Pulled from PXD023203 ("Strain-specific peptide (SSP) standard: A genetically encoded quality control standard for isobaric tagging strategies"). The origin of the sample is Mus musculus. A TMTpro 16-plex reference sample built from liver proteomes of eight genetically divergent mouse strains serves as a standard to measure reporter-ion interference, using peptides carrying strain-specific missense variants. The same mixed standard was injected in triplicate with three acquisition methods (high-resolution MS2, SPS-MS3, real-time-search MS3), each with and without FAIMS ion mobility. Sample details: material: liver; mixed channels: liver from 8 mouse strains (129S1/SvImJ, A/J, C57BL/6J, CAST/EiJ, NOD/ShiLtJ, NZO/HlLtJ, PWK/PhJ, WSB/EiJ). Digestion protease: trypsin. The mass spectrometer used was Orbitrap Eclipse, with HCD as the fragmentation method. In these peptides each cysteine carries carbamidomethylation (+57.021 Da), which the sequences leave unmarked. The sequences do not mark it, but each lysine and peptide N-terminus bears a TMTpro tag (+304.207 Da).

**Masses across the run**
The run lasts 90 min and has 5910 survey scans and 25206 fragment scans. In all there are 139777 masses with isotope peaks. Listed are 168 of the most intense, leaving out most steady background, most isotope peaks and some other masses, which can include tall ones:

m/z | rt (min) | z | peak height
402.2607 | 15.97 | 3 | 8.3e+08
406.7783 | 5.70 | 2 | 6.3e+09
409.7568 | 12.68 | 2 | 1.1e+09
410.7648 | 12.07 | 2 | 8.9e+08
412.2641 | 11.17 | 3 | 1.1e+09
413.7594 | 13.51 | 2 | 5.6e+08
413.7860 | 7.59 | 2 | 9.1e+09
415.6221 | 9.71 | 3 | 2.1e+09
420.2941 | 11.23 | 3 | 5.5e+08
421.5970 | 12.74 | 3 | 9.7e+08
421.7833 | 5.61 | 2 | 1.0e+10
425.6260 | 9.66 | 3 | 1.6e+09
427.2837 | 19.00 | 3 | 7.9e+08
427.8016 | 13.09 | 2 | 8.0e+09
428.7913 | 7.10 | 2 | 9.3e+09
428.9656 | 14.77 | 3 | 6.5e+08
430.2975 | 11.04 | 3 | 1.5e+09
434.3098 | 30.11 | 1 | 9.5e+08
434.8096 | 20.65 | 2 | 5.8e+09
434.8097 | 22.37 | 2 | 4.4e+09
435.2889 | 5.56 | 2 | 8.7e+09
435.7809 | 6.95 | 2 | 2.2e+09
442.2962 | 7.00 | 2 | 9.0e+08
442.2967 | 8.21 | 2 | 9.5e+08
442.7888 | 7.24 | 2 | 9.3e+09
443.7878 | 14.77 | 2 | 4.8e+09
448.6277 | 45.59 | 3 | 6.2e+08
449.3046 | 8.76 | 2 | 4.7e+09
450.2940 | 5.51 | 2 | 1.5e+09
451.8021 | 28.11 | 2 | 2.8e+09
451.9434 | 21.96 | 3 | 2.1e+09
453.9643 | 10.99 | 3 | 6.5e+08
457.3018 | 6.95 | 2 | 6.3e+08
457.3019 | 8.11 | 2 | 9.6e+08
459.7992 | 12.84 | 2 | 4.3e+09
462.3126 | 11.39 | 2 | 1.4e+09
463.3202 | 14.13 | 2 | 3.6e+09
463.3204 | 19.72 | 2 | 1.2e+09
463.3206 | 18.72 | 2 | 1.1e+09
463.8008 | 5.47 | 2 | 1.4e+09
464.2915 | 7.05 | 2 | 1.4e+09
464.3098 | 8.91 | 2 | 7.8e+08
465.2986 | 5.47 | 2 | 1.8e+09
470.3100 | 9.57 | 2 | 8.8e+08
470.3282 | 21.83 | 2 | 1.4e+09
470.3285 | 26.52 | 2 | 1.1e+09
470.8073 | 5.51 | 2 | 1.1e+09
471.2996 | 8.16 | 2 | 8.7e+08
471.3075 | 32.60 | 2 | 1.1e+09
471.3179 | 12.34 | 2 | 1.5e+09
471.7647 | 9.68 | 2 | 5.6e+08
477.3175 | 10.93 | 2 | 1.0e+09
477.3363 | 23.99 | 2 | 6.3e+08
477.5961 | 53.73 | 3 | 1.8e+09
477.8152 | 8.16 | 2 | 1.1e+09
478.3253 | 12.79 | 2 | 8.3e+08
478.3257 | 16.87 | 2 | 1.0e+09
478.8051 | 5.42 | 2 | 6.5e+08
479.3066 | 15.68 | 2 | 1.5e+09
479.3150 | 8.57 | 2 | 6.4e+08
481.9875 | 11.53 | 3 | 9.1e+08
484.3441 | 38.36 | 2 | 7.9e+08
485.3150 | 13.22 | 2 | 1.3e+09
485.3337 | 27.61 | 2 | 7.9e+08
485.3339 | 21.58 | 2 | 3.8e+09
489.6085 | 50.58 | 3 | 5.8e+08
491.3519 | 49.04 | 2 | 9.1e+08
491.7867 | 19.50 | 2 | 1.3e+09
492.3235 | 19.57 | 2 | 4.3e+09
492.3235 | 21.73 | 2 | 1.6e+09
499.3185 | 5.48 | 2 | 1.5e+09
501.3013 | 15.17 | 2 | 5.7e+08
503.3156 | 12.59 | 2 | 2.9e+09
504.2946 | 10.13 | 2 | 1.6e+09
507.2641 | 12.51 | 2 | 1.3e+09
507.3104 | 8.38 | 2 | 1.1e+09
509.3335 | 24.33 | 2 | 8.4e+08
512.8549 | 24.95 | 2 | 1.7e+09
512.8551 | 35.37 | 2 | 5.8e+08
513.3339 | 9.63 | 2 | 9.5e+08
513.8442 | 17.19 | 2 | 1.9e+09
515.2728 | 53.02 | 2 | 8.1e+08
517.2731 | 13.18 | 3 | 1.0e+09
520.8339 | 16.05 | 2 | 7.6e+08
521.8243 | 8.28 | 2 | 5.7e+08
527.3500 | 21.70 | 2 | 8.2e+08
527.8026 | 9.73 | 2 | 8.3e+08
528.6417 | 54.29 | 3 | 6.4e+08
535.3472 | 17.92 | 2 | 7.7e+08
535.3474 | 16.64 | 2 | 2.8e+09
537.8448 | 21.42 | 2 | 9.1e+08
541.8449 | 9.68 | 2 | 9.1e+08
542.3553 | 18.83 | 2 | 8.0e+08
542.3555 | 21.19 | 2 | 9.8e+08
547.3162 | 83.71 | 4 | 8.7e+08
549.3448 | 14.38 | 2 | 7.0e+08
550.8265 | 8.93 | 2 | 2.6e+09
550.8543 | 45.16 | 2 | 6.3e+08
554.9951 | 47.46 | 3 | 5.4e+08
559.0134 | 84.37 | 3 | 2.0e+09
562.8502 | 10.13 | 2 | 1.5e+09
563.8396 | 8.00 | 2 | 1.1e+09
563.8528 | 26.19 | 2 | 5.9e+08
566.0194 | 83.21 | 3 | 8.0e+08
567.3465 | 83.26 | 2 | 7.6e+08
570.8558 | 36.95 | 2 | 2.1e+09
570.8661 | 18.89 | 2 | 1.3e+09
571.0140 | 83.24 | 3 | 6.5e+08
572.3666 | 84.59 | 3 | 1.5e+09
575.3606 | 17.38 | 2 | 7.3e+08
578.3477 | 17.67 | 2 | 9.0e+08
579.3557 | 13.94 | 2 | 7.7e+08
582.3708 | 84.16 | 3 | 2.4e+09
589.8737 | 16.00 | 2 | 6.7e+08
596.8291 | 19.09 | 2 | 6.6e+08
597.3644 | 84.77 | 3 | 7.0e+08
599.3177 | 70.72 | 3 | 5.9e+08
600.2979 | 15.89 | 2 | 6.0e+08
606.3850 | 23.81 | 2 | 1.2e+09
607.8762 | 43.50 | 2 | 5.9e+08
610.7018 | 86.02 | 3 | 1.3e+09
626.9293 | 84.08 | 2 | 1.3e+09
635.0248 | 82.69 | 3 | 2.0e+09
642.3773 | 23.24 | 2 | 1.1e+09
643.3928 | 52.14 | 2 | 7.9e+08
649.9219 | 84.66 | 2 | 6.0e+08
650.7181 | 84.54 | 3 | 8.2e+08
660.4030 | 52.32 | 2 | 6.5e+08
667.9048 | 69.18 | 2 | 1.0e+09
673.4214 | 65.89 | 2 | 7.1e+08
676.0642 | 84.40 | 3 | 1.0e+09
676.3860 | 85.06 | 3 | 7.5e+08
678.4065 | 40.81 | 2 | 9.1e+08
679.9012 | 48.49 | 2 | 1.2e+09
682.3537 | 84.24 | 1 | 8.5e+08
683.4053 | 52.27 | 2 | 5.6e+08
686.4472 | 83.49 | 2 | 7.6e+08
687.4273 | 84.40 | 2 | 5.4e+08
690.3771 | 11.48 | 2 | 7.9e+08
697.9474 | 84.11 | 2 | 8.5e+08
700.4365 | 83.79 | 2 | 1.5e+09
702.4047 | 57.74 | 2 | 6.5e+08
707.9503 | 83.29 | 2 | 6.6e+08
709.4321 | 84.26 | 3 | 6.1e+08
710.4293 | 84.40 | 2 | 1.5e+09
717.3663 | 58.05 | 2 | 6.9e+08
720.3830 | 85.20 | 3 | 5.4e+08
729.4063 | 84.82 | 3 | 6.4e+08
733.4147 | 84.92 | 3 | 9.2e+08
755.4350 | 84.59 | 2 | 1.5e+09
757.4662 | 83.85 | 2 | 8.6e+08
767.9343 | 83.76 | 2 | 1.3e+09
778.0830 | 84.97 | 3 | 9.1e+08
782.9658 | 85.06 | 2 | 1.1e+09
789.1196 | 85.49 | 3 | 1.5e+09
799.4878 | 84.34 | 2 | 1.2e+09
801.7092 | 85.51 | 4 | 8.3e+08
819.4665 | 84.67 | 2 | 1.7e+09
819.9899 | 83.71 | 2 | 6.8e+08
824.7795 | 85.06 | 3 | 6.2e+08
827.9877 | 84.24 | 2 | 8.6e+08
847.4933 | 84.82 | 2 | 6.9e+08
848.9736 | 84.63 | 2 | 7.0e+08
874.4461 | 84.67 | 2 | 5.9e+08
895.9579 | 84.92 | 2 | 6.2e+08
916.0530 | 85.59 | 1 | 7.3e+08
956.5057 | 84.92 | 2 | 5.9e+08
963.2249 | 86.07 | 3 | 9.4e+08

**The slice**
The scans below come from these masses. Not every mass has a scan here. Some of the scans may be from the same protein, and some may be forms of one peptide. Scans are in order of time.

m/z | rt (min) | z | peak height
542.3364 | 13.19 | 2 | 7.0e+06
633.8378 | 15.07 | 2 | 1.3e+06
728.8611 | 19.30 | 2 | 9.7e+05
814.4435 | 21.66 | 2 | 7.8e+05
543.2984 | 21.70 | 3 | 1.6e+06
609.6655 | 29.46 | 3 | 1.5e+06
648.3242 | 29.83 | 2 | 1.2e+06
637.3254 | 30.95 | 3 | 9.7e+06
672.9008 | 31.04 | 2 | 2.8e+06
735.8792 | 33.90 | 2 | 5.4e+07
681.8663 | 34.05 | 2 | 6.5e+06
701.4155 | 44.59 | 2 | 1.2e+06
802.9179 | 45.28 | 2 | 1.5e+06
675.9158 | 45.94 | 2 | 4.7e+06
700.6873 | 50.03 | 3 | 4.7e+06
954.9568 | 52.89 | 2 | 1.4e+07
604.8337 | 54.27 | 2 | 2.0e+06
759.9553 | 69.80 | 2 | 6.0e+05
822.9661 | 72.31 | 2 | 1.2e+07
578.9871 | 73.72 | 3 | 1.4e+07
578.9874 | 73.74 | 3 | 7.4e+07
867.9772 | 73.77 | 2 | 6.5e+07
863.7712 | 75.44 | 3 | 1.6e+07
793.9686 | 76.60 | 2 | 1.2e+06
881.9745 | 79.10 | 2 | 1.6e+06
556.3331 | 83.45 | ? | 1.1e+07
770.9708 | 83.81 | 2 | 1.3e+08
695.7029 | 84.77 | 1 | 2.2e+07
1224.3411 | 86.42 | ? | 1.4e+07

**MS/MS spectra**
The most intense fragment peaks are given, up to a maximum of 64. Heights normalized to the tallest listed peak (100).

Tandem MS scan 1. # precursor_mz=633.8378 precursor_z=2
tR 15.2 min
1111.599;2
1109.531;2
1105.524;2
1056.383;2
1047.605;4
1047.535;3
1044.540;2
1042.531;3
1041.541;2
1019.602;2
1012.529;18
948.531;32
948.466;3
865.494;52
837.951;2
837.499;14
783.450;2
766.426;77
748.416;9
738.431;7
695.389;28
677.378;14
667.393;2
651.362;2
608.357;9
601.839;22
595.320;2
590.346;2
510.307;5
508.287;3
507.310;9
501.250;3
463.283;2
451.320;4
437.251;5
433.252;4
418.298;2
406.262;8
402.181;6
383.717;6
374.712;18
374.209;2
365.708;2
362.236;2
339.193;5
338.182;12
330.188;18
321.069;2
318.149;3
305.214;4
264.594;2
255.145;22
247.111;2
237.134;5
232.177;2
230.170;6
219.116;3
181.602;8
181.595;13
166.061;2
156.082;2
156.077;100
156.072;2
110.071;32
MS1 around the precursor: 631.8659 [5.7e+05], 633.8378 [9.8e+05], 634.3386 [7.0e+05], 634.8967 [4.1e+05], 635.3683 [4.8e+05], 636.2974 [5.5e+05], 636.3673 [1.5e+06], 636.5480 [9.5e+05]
Fragment assignments: y1 at 156.08, b5 at 766.43, b6 at 865.49, H immonium at 110.07, b7-CH4SO at 948.53, b4 at 695.39, y2 at 255.15, precursor-CH4SO 2+ at 601.84, b7 at 1012.53, a6 at 837.50, b4-H2O at 677.38, y3-CH4SO at 338.18, b3 at 608.36, b5-H2O at 748.42, b2 at 507.31, b1 at 406.26, a5 at 738.43, y3 at 402.18, y4-CH4SO at 437.25, y2-H2O at 237.13, tag ion at 305.21, b8-CH4SO at 1047.61, internal-VM(+15.99)-CO at 219.12, y5-CH4SO at 508.29, y4 at 501.25, internal-AVM(+15.99) at 318.15, b3-H2O at 590.35, a4 at 667.39, b8 at 1111.60, y6-CH4SO at 595.32, internal-VM(+15.99) at 247.11
Best match: TTTSAVM(+15.99)VH (99%)
Protein: Carboxylesterase 1D (Ces1d, Q8VCT4)

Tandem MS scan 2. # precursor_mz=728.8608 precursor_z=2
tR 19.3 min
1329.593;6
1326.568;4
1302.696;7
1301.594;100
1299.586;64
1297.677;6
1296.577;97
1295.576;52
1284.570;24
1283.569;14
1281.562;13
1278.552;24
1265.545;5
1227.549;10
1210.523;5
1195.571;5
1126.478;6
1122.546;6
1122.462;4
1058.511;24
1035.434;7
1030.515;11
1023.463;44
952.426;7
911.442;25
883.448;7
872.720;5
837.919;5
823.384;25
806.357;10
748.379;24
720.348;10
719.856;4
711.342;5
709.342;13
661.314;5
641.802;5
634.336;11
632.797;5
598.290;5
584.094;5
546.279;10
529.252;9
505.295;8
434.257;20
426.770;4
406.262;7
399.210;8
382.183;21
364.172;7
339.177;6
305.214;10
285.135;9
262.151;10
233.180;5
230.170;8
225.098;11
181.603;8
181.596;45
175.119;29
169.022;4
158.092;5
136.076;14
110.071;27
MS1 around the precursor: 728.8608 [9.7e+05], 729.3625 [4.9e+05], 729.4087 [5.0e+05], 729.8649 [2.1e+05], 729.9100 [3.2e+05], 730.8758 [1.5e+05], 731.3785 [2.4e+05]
Fragment assignments: y8 at 1023.46, y1 at 175.12, H immonium at 110.07, b5 at 911.44, y6 at 823.38, b4 at 748.38, b6 at 1058.51, y3-NH3 at 382.18, b1 at 434.26, Y immonium at 136.08, y5 at 709.34, b3 at 634.34, a6 at 1030.52, y2 at 262.15, precursor-NH3 2+ at 720.35, tag ion at 305.21, y4 at 546.28, y6-NH3 at 806.36, y4-NH3 at 529.25, y3 at 399.21, b2 at 505.30, y7 at 952.43, a5 at 883.45, a1 at 406.26, b7 2+ at 598.29, y1-NH3 at 158.09, b8-H2O 2+ at 632.80, b7 at 1195.57, b8 2+ at 641.80, precursor-H2O 2+ at 719.86
Best match: EAENYFHSR (99%)
Protein: Pyridoxine-5'-phosphate oxidase (Pnpo, Q91XF0)

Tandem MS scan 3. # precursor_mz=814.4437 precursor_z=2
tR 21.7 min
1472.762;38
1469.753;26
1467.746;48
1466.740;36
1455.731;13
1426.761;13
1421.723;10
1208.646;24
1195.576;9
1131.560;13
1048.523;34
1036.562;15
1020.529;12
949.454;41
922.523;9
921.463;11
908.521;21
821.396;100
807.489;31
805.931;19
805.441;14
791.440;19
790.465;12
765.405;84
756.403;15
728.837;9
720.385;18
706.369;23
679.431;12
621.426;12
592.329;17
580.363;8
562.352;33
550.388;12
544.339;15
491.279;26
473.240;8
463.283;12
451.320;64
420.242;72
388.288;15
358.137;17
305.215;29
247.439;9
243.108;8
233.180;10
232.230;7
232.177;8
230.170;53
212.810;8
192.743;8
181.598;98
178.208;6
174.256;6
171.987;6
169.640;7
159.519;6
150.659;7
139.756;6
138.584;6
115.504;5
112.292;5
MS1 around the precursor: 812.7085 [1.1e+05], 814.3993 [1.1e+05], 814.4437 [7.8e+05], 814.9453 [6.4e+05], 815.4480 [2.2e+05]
Fragment assignments: b5 at 821.40, b1 at 420.24, y1 at 451.32, b6 at 949.45, b7 at 1048.52, y2-H2O at 562.35, y4 at 807.49, tag ion at 305.22, b2 at 491.28, y8 at 1208.65, b4 at 706.37, precursor-NH3 2+ at 805.93, b3 at 592.33, internal-NDQ at 358.14, y6 at 1036.56, precursor-H2O 2+ at 805.44, a7 at 1020.53, a2 at 463.28, y4-NH3 at 790.47, y3 at 679.43, a6 at 921.46, y5 at 922.52, y2 at 580.36
Best match: DATNDQVT(+27.99)K (90%)
Protein: Isocitrate dehydrogenase [NADP] cytoplasmic (Idh1, O88844)

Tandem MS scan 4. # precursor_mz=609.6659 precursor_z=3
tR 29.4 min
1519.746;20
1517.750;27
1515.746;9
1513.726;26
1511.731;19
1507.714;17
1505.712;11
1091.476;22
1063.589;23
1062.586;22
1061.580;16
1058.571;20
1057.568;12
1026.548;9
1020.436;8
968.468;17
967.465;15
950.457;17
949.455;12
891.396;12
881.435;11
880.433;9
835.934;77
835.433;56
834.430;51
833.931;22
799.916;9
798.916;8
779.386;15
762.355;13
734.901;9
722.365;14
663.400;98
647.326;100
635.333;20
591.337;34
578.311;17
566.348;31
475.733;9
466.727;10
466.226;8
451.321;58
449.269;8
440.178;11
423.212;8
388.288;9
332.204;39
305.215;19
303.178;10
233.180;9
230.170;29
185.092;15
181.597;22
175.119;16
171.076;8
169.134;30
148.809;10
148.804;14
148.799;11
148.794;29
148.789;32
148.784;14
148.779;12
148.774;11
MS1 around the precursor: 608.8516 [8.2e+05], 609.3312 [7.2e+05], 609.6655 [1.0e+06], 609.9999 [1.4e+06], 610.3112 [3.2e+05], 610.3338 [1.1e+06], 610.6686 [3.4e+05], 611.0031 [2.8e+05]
Fragment assignments: y3 at 663.40, y1 at 451.32, y3 2+ at 332.20, y2 at 566.35, b4 at 635.33, tag ion at 305.22, b3 at 578.31, b8 isotope at 968.47, b8-H2O isotope at 950.46, b8 at 967.47, b6 at 779.39, b5 at 722.37, b8-H2O at 949.46, b7 isotope at 881.44, b7 at 880.43, b2 at 449.27
Best match: GSEGSGTSPVPDK with an M+1 precursor (99%)
Protein: Small ribosomal subunit protein uS2m (Mrps2, Q924T2)

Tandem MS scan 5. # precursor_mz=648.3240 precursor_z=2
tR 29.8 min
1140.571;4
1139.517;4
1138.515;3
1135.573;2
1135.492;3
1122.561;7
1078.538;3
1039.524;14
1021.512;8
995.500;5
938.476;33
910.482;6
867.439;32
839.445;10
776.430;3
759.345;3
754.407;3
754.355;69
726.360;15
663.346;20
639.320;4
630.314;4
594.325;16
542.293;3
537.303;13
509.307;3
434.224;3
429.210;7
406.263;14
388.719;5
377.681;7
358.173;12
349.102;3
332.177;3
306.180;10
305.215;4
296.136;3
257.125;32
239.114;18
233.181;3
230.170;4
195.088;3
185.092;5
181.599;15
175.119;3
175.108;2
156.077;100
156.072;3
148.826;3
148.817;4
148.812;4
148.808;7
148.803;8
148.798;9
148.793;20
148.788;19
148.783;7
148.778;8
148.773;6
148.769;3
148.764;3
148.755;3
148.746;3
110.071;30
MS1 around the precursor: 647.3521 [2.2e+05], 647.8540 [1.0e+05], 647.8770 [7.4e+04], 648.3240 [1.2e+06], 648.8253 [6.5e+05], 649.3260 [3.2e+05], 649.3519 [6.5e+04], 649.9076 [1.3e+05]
Fragment assignments: y1 at 156.08, b4 at 754.36, b6 at 938.48, b5 at 867.44, y2 at 257.13, H immonium at 110.07, y2-H2O at 239.11, b3 at 594.33, a4 at 726.36, b7 at 1039.52, b1 at 406.26, b2 at 537.30, y3 at 358.17, a5 at 839.45, b7-H2O at 1021.51, b8-H2O at 1122.56, y4 at 429.21, a6 at 910.48, b8 at 1140.57, precursor-H2O 2+ at 639.32, tag ion at 305.22, internal-MGC at 349.10, a2 at 509.31, y7 at 759.35, y5 at 542.29
Best match: TMGCLATTH (99%)
Protein: 4-aminobutyrate aminotransferase, mitochondrial (Abat, P61922)

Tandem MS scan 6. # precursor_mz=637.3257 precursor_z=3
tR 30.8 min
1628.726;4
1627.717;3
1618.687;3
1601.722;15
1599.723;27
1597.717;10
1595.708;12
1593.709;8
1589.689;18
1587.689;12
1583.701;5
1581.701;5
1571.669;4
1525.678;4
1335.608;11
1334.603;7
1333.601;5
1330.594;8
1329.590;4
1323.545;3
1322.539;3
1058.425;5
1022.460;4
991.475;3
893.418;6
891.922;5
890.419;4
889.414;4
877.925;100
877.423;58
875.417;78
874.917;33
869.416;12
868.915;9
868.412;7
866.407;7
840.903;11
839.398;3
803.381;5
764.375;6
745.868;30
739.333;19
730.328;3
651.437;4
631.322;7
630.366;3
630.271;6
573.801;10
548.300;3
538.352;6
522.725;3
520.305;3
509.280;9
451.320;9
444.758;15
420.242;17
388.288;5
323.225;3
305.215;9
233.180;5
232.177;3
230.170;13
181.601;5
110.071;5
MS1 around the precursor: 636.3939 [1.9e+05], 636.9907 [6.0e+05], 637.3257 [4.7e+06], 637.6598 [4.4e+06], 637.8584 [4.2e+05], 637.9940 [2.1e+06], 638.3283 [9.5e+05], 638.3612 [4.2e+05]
Fragment assignments: none
Best match: no reliable match

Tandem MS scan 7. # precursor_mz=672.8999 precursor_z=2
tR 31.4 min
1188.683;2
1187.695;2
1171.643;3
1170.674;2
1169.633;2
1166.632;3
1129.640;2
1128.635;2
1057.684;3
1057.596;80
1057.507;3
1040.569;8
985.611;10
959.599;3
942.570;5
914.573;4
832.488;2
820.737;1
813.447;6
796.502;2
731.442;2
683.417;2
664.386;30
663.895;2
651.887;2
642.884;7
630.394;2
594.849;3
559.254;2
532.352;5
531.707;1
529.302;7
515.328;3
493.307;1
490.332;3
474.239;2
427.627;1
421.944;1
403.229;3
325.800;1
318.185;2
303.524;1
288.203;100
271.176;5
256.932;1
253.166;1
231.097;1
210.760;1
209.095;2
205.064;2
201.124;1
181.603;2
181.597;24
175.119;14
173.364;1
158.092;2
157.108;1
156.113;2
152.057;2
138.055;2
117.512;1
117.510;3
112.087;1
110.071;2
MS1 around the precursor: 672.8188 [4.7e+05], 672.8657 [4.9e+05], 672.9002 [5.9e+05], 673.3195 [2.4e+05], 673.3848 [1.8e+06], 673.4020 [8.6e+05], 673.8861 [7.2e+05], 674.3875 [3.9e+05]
Fragment assignments: y2 at 288.20, b7 at 1057.60, precursor-NH3 2+ at 664.39, y1 at 175.12, b7-NH3 at 1040.57, b7 2+ at 529.30, y7 at 813.45, y2-NH3 at 271.18, b2 at 532.35, b6 at 942.57, a6 at 914.57, b2-NH3 at 515.33, y3 at 403.23, b5-NH3 at 796.50, precursor-H2O 2+ at 663.90, y1-NH3 at 158.09, b4-NH3 at 683.42, b8 at 1170.67, y1-H2O at 157.11, R-NH3 immonium at 112.09
Best match: ARPALEDLR (98%)
Protein: Apolipoprotein A-I (Apoa1, Q00623)

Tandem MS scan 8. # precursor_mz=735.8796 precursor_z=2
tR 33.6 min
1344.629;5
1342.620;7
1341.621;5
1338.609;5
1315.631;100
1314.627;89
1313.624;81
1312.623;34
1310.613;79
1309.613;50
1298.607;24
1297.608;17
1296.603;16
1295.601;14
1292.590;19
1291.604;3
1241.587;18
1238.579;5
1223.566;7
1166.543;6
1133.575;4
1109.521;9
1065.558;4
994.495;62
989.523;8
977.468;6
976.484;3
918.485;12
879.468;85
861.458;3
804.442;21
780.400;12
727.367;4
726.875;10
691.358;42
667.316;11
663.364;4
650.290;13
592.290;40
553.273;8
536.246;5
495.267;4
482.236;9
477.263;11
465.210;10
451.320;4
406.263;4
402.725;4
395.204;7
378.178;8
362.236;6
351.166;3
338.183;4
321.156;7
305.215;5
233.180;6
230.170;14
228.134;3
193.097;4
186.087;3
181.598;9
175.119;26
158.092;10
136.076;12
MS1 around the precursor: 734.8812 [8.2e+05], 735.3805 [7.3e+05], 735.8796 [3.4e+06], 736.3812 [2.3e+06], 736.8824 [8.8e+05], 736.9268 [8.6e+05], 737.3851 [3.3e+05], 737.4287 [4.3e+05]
Fragment assignments: y8 at 879.47, y9 at 994.50, b4 at 691.36, b3 at 592.29, y1 at 175.12, b5 at 804.44, y6-NH3 at 650.29, b6 at 918.49, Y immonium at 136.08, y7 at 780.40, b2 at 477.26, y6 at 667.32, y1-NH3 at 158.09, y4-NH3 at 465.21, precursor-H2O 2+ at 726.88, y10 at 1109.52, y4 at 482.24, y5 at 553.27, b7 at 989.52, y3-NH3 at 378.18, y2-NH3 at 321.16, y3 at 395.20, y9-NH3 at 977.47, b1 at 362.24, tag ion at 305.22, y5-NH3 at 536.25, b9 at 1133.58, y2 at 338.18, a4 at 663.36, precursor-NH3 2+ at 727.37, internal-IN at 228.13, y9-H2O at 976.48, y8-H2O at 861.46, internal-NA at 186.09
Best match: GDDVINASGYR (99%)
Protein: Acyl-coenzyme A synthetase ACSM1, mitochondrial (Acsm1, Q91VA0)

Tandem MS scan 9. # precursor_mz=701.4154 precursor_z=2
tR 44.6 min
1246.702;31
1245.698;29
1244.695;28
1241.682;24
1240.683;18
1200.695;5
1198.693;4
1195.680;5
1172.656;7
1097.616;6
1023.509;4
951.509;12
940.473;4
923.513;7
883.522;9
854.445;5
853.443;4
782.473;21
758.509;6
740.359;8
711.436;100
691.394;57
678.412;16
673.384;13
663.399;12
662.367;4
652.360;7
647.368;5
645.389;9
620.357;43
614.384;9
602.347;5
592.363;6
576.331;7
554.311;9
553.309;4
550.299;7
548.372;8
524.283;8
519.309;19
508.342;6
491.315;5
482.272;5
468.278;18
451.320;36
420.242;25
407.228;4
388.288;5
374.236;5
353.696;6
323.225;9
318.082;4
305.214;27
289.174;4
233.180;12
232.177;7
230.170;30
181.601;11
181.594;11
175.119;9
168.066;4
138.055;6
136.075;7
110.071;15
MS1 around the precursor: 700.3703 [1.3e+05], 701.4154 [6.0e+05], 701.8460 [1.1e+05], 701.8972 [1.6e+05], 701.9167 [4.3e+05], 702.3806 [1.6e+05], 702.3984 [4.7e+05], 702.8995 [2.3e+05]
Fragment assignments: y3 at 711.44, b4 at 691.39, b3 at 620.36, y1 at 451.32, tag ion at 305.21, b1 at 420.24, y4 at 782.47, b2 at 519.31, b4-H2O at 673.38, a4 at 663.40, b6 at 951.51, y5 at 883.52, y2 at 614.38, Y immonium at 136.08, a6 at 923.51, a3 at 592.36, a2 at 491.32, b3-H2O at 602.35
Best match: S(+27.99)VTAPYK (90%)
Protein: Acyl-coenzyme A synthetase ACSM1, mitochondrial (Acsm1, Q91VA0) (or a close relative)

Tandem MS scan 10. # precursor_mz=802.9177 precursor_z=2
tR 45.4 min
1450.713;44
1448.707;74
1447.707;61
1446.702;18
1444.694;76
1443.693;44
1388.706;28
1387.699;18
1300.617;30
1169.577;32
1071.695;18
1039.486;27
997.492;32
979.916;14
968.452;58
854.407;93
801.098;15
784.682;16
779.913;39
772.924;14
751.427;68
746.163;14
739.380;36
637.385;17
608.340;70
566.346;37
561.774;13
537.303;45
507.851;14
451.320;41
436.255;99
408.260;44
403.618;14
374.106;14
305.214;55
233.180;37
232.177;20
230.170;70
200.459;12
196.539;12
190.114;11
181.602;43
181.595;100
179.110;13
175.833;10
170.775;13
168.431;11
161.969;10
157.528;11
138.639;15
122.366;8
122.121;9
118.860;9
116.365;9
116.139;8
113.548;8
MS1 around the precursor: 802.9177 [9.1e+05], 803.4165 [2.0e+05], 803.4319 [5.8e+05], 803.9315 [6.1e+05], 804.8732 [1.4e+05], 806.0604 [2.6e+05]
Fragment assignments: b1 at 436.26, b5 at 854.41, b3 at 608.34, y4 at 751.43, b6 at 968.45, tag ion at 305.21, b2 at 537.30, a1 at 408.26, y1 at 451.32, y2 at 566.35, b4 at 739.38, y8 at 1169.58, y6 at 997.49, b7 at 1039.49, y3 at 637.39
Best match: MTAMDNAS(+27.99)K (90%)
Protein: ATP synthase F(1) complex subunit gamma, mitochondrial (Atp5f1c, Q91VR2)

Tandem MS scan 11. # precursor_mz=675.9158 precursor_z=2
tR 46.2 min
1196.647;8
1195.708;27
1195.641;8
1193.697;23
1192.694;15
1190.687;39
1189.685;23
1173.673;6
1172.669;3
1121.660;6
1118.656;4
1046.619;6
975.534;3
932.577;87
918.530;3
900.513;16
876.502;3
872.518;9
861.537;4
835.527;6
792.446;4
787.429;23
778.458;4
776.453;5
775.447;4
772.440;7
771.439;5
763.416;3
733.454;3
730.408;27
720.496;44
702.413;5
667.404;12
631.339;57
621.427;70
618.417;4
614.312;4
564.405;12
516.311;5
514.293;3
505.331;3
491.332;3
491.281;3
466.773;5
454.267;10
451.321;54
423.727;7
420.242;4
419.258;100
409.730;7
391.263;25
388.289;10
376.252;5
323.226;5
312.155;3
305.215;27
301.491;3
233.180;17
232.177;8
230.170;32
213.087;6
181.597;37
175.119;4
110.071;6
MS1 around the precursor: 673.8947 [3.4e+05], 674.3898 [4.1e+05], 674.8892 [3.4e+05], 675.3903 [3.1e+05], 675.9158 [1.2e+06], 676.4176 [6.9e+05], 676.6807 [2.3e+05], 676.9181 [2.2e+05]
Fragment assignments: b1 at 419.26, y6 at 932.58, y3 at 621.43, b3 at 631.34, y1 at 451.32, y4 at 720.50, b4 at 730.41, tag ion at 305.22, a1 at 391.26, b5 at 787.43, b6 at 900.51, y2 at 564.41, precursor-NH3 2+ at 667.40, a6 at 872.52, internal-PD at 213.09, y5 at 835.53, b2 at 516.31, a4 at 702.41, b3-NH3 at 614.31, internal-PDV at 312.16
Best match: NPDVGLK (99%)
Protein: Bifunctional glutamate/proline--tRNA ligase (Eprs1, Q8CGC7)

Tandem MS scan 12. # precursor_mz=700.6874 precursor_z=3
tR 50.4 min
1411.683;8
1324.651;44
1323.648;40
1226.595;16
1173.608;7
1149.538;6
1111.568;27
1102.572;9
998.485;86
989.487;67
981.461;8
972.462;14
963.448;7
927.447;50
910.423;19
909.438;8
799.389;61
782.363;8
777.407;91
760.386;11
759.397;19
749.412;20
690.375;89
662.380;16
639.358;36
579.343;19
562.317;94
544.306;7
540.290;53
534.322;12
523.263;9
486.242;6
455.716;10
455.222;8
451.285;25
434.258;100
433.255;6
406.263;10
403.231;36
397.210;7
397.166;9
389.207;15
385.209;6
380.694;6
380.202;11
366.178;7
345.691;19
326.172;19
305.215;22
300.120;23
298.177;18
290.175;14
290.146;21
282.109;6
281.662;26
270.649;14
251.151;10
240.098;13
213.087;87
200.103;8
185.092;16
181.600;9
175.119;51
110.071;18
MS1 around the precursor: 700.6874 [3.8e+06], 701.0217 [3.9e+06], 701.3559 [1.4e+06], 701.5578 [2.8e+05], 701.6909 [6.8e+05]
Fragment assignments: b1 at 434.26, b2 at 562.32, b4 at 777.41, b3 at 690.38, internal-PD at 213.09, y8 at 998.49, b6 at 989.49, y6 at 799.39, y4 at 540.29, y1 at 175.12, y7 at 927.45, y11 isotope at 1324.65, y11 at 1323.65, y5 at 639.36, y3 at 403.23, y9 at 1111.57, internal-SPD at 300.12, tag ion at 305.22, y2 at 290.15, a4 at 749.41, b4-H2O at 759.40, y7-NH3 at 910.42, internal-PDI at 326.17, H immonium at 110.07, y10 at 1226.60, internal-SP at 185.09, a3 at 662.38, y4 2+ at 270.65, b6-NH3 at 972.46, a2 at 534.32, b4-NH3 at 760.39, y7-NH3 2+ at 455.72, a1 at 406.26, internal-HL at 251.15, b7 at 1102.57, y4-NH3 at 523.26, internal-CVH at 397.17, internal-AQ at 200.10, y7-H2O at 909.44, y7-H2O 2+ at 455.22, y6-NH3 at 782.36, y8-NH3 at 981.46, internal-HLD at 366.18, b2-H2O at 544.31, internal-PDIA at 397.21, b8 at 1173.61, internal-SPD-H2O at 282.11
Best match: EQQSPDIAQCVHLDR (99%)
Protein: S-adenosylmethionine synthase isoform type-1 (Mat1a, Q91X83)

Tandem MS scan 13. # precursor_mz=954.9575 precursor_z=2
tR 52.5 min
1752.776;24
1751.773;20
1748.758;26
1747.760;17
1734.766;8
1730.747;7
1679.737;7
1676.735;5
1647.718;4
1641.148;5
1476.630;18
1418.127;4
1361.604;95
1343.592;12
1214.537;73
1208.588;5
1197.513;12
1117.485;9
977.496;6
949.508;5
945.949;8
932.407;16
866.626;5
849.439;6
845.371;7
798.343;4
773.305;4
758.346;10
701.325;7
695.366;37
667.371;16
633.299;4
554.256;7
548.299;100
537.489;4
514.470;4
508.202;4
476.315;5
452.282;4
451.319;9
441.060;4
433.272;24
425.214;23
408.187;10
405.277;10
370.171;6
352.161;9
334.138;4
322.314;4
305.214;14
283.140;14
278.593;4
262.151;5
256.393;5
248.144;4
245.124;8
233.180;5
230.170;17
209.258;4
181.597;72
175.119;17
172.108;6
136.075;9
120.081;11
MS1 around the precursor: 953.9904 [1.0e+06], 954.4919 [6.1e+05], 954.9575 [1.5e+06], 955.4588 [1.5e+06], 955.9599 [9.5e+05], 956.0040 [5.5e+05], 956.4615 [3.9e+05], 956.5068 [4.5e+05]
Fragment assignments: b2 at 548.30, y12 at 1361.60, y11 at 1214.54, b3 at 695.37, b1 at 433.27, y3 at 425.21, y13 at 1476.63, y1 at 175.12, y8 at 932.41, a3 at 667.37, tag ion at 305.21, internal-PGQ at 283.14, y12-H2O at 1343.59, y11-NH3 at 1197.51, F immonium at 120.08, a1 at 405.28, y6 at 758.35, y3-NH3 at 408.19, y10 at 1117.49, Y immonium at 136.08, y2-NH3 at 245.12, b13 at 1734.77, precursor-H2O 2+ at 945.95, y7 at 845.37, y4 at 554.26, y5 at 701.33, b6 at 977.50, b5 at 849.44, internal-PGQS at 370.17, b9 at 1208.59, y2 at 262.15, a6 at 949.51, internal-GFE at 334.14
Best match: QDFPGQSSGFEYSR (99%)
Protein: Cystathionine gamma-lyase (Cth, Q8VCN5)

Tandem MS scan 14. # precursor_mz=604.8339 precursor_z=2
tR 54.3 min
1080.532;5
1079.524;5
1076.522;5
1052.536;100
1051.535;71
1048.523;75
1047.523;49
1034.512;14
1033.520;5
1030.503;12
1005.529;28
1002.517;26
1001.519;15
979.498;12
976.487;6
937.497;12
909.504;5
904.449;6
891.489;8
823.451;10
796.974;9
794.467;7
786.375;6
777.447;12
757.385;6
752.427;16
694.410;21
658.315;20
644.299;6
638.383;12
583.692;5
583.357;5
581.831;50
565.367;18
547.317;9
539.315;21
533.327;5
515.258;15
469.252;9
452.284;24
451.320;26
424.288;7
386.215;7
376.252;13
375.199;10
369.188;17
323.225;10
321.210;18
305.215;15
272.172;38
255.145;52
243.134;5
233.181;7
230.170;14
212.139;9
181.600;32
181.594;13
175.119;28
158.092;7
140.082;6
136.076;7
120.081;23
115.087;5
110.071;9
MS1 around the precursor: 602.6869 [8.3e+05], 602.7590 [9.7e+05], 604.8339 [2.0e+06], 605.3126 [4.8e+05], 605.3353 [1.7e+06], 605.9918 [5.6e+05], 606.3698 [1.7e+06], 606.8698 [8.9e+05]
Fragment assignments: y2-NH3 at 255.15, y2 at 272.17, y1 at 175.12, b1 at 452.28, F immonium at 120.08, b3 at 694.41, b2 at 565.37, y3-NH3 at 369.19, tag ion at 305.22, y4 at 515.26, b5 at 937.50, b4 at 823.45, a1 at 424.29, y3 at 386.22, y1-NH3 at 158.09, y6 at 757.39, y5 at 644.30, a5 at 909.50
Best match: FLET(+27.99)NPR (90%)
Protein: Cystathionine gamma-lyase (Cth, Q8VCN5)

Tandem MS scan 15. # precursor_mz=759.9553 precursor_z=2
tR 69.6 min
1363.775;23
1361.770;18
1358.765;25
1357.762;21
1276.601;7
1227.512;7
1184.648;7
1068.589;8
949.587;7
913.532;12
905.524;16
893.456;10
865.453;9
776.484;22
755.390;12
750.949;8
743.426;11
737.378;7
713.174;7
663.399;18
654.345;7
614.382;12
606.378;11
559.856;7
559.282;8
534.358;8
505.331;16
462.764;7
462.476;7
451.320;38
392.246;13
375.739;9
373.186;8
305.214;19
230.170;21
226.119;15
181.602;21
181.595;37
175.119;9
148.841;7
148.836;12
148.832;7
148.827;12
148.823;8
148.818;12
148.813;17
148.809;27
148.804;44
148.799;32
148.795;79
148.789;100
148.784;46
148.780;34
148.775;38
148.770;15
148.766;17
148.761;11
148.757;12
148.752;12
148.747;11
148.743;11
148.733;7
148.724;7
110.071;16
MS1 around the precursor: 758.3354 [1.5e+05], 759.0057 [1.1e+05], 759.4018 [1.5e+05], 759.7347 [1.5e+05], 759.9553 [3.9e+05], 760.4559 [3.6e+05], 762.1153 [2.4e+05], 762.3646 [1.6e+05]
Fragment assignments: y1 at 451.32, b5 at 776.48, tag ion at 305.21, b4 at 663.40, b6 at 905.52, b2 at 505.33, b1 at 392.25, y5 at 913.53, y2 at 614.38, b3 at 606.38, y3 at 743.43, b7 at 1068.59, precursor-H2O 2+ at 750.95
Best match: SLTGIEYK (99%)
Protein: Bifunctional glutamate/proline--tRNA ligase (Eprs1, Q8CGC7)

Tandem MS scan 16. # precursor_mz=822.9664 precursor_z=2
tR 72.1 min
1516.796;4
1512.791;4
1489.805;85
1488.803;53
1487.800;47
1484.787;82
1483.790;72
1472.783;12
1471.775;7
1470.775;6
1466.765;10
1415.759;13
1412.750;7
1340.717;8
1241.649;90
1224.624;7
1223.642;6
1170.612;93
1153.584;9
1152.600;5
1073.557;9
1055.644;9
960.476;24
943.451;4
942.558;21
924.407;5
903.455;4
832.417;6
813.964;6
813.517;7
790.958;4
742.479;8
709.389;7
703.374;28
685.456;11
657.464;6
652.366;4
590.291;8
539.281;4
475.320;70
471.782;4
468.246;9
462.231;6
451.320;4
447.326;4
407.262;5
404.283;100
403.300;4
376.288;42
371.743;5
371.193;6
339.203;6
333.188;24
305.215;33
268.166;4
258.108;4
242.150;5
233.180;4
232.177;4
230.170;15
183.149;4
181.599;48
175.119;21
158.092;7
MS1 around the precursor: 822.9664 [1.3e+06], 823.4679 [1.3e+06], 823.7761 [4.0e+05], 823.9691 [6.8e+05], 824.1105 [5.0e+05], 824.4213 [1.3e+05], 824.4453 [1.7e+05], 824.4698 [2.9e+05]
Fragment assignments: b1 at 404.28, y11 at 1170.61, y12 at 1241.65, b2 at 475.32, a1 at 376.29, tag ion at 305.22, y6 at 703.37, y3 at 333.19, y9 at 960.48, b7 at 942.56, y1 at 175.12, b4 at 685.46, b8 at 1055.64, y10 at 1073.56, y11-NH3 at 1153.58, internal-PLGAE at 468.25, b5 at 742.48, y5 at 590.29, y12-NH3 at 1224.62, b6 at 813.52, y1-NH3 at 158.09, a4 at 657.46, internal-ELQ at 371.19, y7 at 832.42, internal-APLG at 339.20, precursor-H2O 2+ at 813.96, y4 at 462.23, y12-H2O at 1223.64, y11-H2O at 1152.60, internal-LQ at 242.15, a2 at 447.33, internal-QE at 258.11, y8 at 903.46, internal-PLG at 268.17, y9-NH3 at 943.45
Best match: VAPLGAELQESAR (99%)
Protein: Apolipoprotein A-I (Apoa1, Q00623)

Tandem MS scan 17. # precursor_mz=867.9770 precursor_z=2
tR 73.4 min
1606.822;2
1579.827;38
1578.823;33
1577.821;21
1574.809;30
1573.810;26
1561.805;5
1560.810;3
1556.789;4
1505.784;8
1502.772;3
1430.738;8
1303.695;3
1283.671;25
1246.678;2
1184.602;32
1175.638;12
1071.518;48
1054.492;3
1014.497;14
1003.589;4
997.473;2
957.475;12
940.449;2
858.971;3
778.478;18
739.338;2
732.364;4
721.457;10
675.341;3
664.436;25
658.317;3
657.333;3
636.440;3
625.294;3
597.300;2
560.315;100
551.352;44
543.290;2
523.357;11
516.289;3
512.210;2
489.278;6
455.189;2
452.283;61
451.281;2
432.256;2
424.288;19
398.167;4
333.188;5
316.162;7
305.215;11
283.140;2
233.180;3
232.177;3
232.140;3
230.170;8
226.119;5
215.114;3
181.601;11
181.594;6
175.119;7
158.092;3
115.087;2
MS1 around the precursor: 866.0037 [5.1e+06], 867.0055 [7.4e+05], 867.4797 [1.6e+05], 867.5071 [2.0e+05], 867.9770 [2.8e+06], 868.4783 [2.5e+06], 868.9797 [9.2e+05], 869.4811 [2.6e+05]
Fragment assignments: y6 at 560.32, b1 at 452.28, y12 at 1071.52, b2 at 551.35, y13 at 1184.60, b3 at 664.44, y14 at 1283.67, a1 at 424.29, b5 at 778.48, y11 at 1014.50, y10 at 957.48, b9 at 1175.64, tag ion at 305.22, a2 at 523.36, b4 at 721.46, y1 at 175.12, y3-NH3 at 316.16, y5 at 489.28, y3 at 333.19, internal-PQ at 226.12, b7 at 1003.59, internal-PQGD at 398.17, y8 at 732.36, a3 at 636.44, y2-NH3 at 215.11, b11 at 1303.70, y12-NH3 at 1054.49, y7-H2O at 657.33, precursor-H2O 2+ at 858.97, y7 at 675.34, y2 at 232.14, y7-NH3 at 658.32, y1-NH3 at 158.09, y10-NH3 at 940.45, y6-NH3 at 543.29, y11-NH3 at 997.47, internal-GPQ at 283.14, b10 at 1246.68, y4 at 432.26
Best match: FVIGGPQGDAGVTGR (99%)
Protein: S-adenosylmethionine synthase isoform type-1 (Mat1a, Q91X83)

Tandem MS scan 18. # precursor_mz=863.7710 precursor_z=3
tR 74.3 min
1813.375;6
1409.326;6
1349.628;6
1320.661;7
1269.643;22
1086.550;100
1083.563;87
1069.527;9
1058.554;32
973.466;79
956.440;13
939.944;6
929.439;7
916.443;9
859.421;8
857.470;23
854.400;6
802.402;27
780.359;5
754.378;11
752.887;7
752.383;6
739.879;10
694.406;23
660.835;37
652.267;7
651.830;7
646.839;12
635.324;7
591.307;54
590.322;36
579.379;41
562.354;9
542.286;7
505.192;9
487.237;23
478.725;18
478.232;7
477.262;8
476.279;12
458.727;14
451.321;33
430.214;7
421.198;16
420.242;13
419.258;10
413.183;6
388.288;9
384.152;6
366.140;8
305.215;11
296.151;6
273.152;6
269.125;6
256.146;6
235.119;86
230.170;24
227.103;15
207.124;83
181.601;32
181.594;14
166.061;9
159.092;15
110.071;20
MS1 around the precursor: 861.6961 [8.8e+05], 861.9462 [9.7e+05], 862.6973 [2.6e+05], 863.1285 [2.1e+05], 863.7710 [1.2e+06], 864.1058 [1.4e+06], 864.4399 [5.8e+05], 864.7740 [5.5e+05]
Fragment assignments: b9 at 1086.55, y6 at 1083.56, internal-PH at 235.12, internal-PH-CO at 207.12, b8 at 973.47, b3 at 591.31, y2 at 579.38, b11 2+ at 660.84, y1 at 451.32, a9 at 1058.55, b5 at 802.40, y4 at 857.47, y3 at 694.41, y7 at 1269.64, H immonium at 110.07, internal-PHW at 421.20, W immonium at 159.09, internal-PE at 227.10, b8-NH3 at 956.44, b1 at 420.24, tag ion at 305.22, y2-NH3 at 562.35, b9-NH3 at 1069.53, b7 at 916.44, internal-PEYD at 505.19, b2 at 477.26, b6 at 859.42, b11-H2O 2+ at 651.83, y6 2+ at 542.29, y9 2+ isotope at 752.89, b11 at 1320.66, y7 2+ at 635.32, b15-NH3 2+ at 939.94, internal-GNP at 269.13, internal-WPE at 413.18, y9 2+ at 752.38
Best match: N(+0.98)GNPNGGGLPHWPEYDQK (65%); alternatively NGNPN(+0.98)GGGLPHWPEYDQK (25%); alternatively NGN(+0.98)PNGGGLPHWPEYDQK (10%)
The site of the modification is ambiguous.
Protein: Carboxylesterase 1D (Ces1d, Q8VCT4)

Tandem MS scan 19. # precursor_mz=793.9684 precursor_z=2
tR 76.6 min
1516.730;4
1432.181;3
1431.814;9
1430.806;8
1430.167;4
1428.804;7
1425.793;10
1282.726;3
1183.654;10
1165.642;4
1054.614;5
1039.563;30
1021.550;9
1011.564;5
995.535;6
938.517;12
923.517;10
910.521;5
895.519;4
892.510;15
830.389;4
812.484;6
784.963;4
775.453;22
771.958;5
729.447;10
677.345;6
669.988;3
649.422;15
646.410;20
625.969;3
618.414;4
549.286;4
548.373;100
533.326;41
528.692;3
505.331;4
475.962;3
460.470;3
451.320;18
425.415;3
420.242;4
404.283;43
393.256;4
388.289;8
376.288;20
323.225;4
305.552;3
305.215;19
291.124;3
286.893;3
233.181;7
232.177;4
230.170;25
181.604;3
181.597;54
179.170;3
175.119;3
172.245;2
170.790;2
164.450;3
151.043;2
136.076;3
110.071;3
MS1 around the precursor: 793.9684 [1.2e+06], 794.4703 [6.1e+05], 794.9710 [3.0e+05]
Fragment assignments: y2 at 548.37, b1 at 404.28, b2 at 533.33, b6 at 1039.56, b4 at 775.45, a1 at 376.29, b3 at 646.41, tag ion at 305.22, y1 at 451.32, y3 at 649.42, b5 at 938.52, y5-H2O at 923.52, y7 at 1183.65, b6-H2O at 1021.55, y4 at 812.48, a5 at 910.52, a6 at 1011.56, y6 at 1054.61, a2 at 505.33, precursor-H2O 2+ at 784.96, a3 at 618.41, y7-H2O at 1165.64, Y immonium at 136.08
Best match: VEIT(+27.99)YTPK (90%)
Protein: Isocitrate dehydrogenase [NADP] cytoplasmic (Idh1, O88844)

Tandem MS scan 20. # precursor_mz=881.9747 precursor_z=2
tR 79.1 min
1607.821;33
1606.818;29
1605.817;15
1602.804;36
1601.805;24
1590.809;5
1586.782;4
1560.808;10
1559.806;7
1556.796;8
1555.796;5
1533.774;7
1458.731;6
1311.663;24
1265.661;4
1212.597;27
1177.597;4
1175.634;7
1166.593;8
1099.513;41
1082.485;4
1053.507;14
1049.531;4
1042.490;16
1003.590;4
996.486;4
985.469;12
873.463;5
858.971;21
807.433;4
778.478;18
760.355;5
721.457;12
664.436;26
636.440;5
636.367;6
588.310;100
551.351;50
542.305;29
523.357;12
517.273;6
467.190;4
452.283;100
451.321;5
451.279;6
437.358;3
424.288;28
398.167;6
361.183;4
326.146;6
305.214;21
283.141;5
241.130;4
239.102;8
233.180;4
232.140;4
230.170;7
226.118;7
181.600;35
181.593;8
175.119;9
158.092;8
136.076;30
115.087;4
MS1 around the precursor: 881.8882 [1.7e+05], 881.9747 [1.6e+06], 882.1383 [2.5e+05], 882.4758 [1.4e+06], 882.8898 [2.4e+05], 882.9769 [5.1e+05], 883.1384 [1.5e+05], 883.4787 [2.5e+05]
Compared with scan 17, the neutral mass is about 28.00 Da heavier. Recurring here: scan 17's b2, b3, b4, b5, b7, b9, y1 and y2. Shifted by that mass: scan 17's y3 to 361.18, y5 to 517.27, y6 to 588.31, y8 to 760.36, y10 to 985.47.
Fragment assignments: b1 at 452.28, y6 at 588.31, b2 at 551.35, y12 at 1099.51, a1 at 424.29, y13 at 1212.60, b3 at 664.44, y14 at 1311.66, tag ion at 305.21, b5 at 778.48, y11 at 1042.49, a2 at 523.36, b4 at 721.46, y10 at 985.47, y1 at 175.12, y1-NH3 at 158.09, b9 at 1175.63, internal-PQ at 226.12, y5 at 517.27, internal-PQGD at 398.17, internal-GPQ at 283.14, a3 at 636.44, precursor-NH3 2+ at 873.46, y8 at 760.36, y2 at 232.14, y3 at 361.18, y12-NH3 at 1082.49, b7 at 1003.59
Best match: FVIGGPQGDAGVT(+27.99)GR (90%)
Protein: S-adenosylmethionine synthase isoform type-1 (Mat1a, Q91X83)

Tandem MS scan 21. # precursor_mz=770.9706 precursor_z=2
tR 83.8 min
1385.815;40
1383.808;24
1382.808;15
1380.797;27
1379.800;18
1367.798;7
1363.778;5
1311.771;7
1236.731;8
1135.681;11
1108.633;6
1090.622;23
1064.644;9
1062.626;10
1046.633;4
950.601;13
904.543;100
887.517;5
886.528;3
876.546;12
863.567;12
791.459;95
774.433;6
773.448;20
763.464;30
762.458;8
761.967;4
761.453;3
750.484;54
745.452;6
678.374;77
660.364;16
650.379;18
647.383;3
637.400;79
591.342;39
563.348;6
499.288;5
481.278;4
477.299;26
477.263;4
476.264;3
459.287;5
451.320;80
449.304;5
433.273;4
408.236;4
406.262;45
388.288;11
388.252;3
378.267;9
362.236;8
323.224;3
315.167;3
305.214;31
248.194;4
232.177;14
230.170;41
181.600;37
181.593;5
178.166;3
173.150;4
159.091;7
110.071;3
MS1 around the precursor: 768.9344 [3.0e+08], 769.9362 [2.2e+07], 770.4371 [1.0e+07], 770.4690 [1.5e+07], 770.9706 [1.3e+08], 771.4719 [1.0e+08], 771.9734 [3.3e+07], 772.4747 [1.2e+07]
Fragment assignments: b6 at 904.54, b5 at 791.46, y1 at 451.32, y2 at 637.40, b4 at 678.37, y3 at 750.48, b1 at 406.26, b3 at 591.34, tag ion at 305.21, a5 at 763.46, b2 at 477.30, b7 at 1090.62, b5-H2O at 773.45, a4 at 650.38, b4-H2O at 660.36, y5 at 950.60, y4 at 863.57, a6 at 876.55, y7 at 1135.68, a7 at 1062.63, a1 at 378.27, y6 at 1064.64, precursor-NH3 2+ at 762.46, W immonium at 159.09, b5-NH3 at 774.43, a3 at 563.35, a2 at 449.30, b6-NH3 at 887.52, b2-H2O at 459.29, y6-H2O at 1046.63, precursor-H2O 2+ at 761.97, b6-H2O at 886.53, internal-NSL at 315.17
Best match: TANSLLWK (99%)
Protein: Carboxylesterase 1D (Ces1d, Q8VCT4)

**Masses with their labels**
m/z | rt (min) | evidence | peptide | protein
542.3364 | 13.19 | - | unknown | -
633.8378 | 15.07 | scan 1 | TTTSAVM(+15.99)VH | Ces1d
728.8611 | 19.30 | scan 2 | EAENYFHSR | Pnpo
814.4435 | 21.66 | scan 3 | DATNDQVT(+27.99)K | Idh1
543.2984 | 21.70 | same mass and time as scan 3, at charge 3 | DATNDQVT(+27.99)K | Idh1
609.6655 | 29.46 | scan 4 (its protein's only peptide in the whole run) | GSEGSGTSPVPDK with an M+1 precursor | Mrps2 (rests on one peptide)
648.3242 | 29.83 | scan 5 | TMGCLATTH | Abat
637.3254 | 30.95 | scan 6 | unknown | -
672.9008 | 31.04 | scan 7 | ARPALEDLR | Apoa1
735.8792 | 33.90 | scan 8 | GDDVINASGYR | Acsm1
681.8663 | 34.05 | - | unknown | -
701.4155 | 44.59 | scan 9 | S(+27.99)VTAPYK | Acsm1 (or a close relative)
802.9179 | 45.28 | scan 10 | MTAMDNAS(+27.99)K | Atp5f1c
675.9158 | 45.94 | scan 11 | NPDVGLK | Eprs1
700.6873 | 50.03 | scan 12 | EQQSPDIAQCVHLDR | Mat1a
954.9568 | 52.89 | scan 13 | QDFPGQSSGFEYSR | Cth
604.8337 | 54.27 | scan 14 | FLET(+27.99)NPR | Cth
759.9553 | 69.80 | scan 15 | SLTGIEYK | Eprs1
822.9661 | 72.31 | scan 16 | VAPLGAELQESAR | Apoa1
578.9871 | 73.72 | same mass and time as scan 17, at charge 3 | FVIGGPQGDAGVTGR | Mat1a
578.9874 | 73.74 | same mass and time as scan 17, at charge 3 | FVIGGPQGDAGVTGR | Mat1a
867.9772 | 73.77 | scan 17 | FVIGGPQGDAGVTGR | Mat1a
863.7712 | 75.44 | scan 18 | N(+0.98)GNPNGGGLPHWPEYDQK (site uncertain) | Ces1d
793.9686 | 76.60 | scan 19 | VEIT(+27.99)YTPK | Idh1
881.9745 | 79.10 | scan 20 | FVIGGPQGDAGVT(+27.99)GR | Mat1a
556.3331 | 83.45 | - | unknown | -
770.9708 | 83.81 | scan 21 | TANSLLWK | Ces1d
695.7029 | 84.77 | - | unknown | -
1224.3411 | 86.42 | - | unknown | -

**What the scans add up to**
- Scans 1, 18 and 21: 3 peptides of Carboxylesterase 1D (Ces1d, Q8VCT4). These scans cover residues 275-283, 375-382 and 504-521 of its 565 residues.
- Scans 3 and 19: 2 peptides of Isocitrate dehydrogenase [NADP] cytoplasmic (Idh1, O88844). These scans cover residues 50-58 and 152-159 of its 414 residues.
- Scans 7 and 16: 2 peptides of Apolipoprotein A-I (Apoa1, Q00623). These scans cover residues 142-154 and 228-236 of its 264 residues.
- Scans 8 and 9: 2 peptides of Acyl-coenzyme A synthetase ACSM1, mitochondrial (Acsm1, Q91VA0). These scans cover residues 464-474 and 535-541 of its 573 residues. 1 of the peptides could also come from a close relative.
- Scans 11 and 15: 2 peptides of Bifunctional glutamate/proline--tRNA ligase (Eprs1, Q8CGC7). These scans cover residues 536-542 and 944-951 of its 1512 residues.
- Scans 12, 17 and 20: 2 peptides of S-adenosylmethionine synthase isoform type-1 (Mat1a, Q91X83). These scans cover residues 112-126 and 251-265 of its 396 residues.
- Scans 13 and 14: 2 peptides of Cystathionine gamma-lyase (Cth, Q8VCN5). These scans cover residues 48-61 and 278-284 of its 398 residues.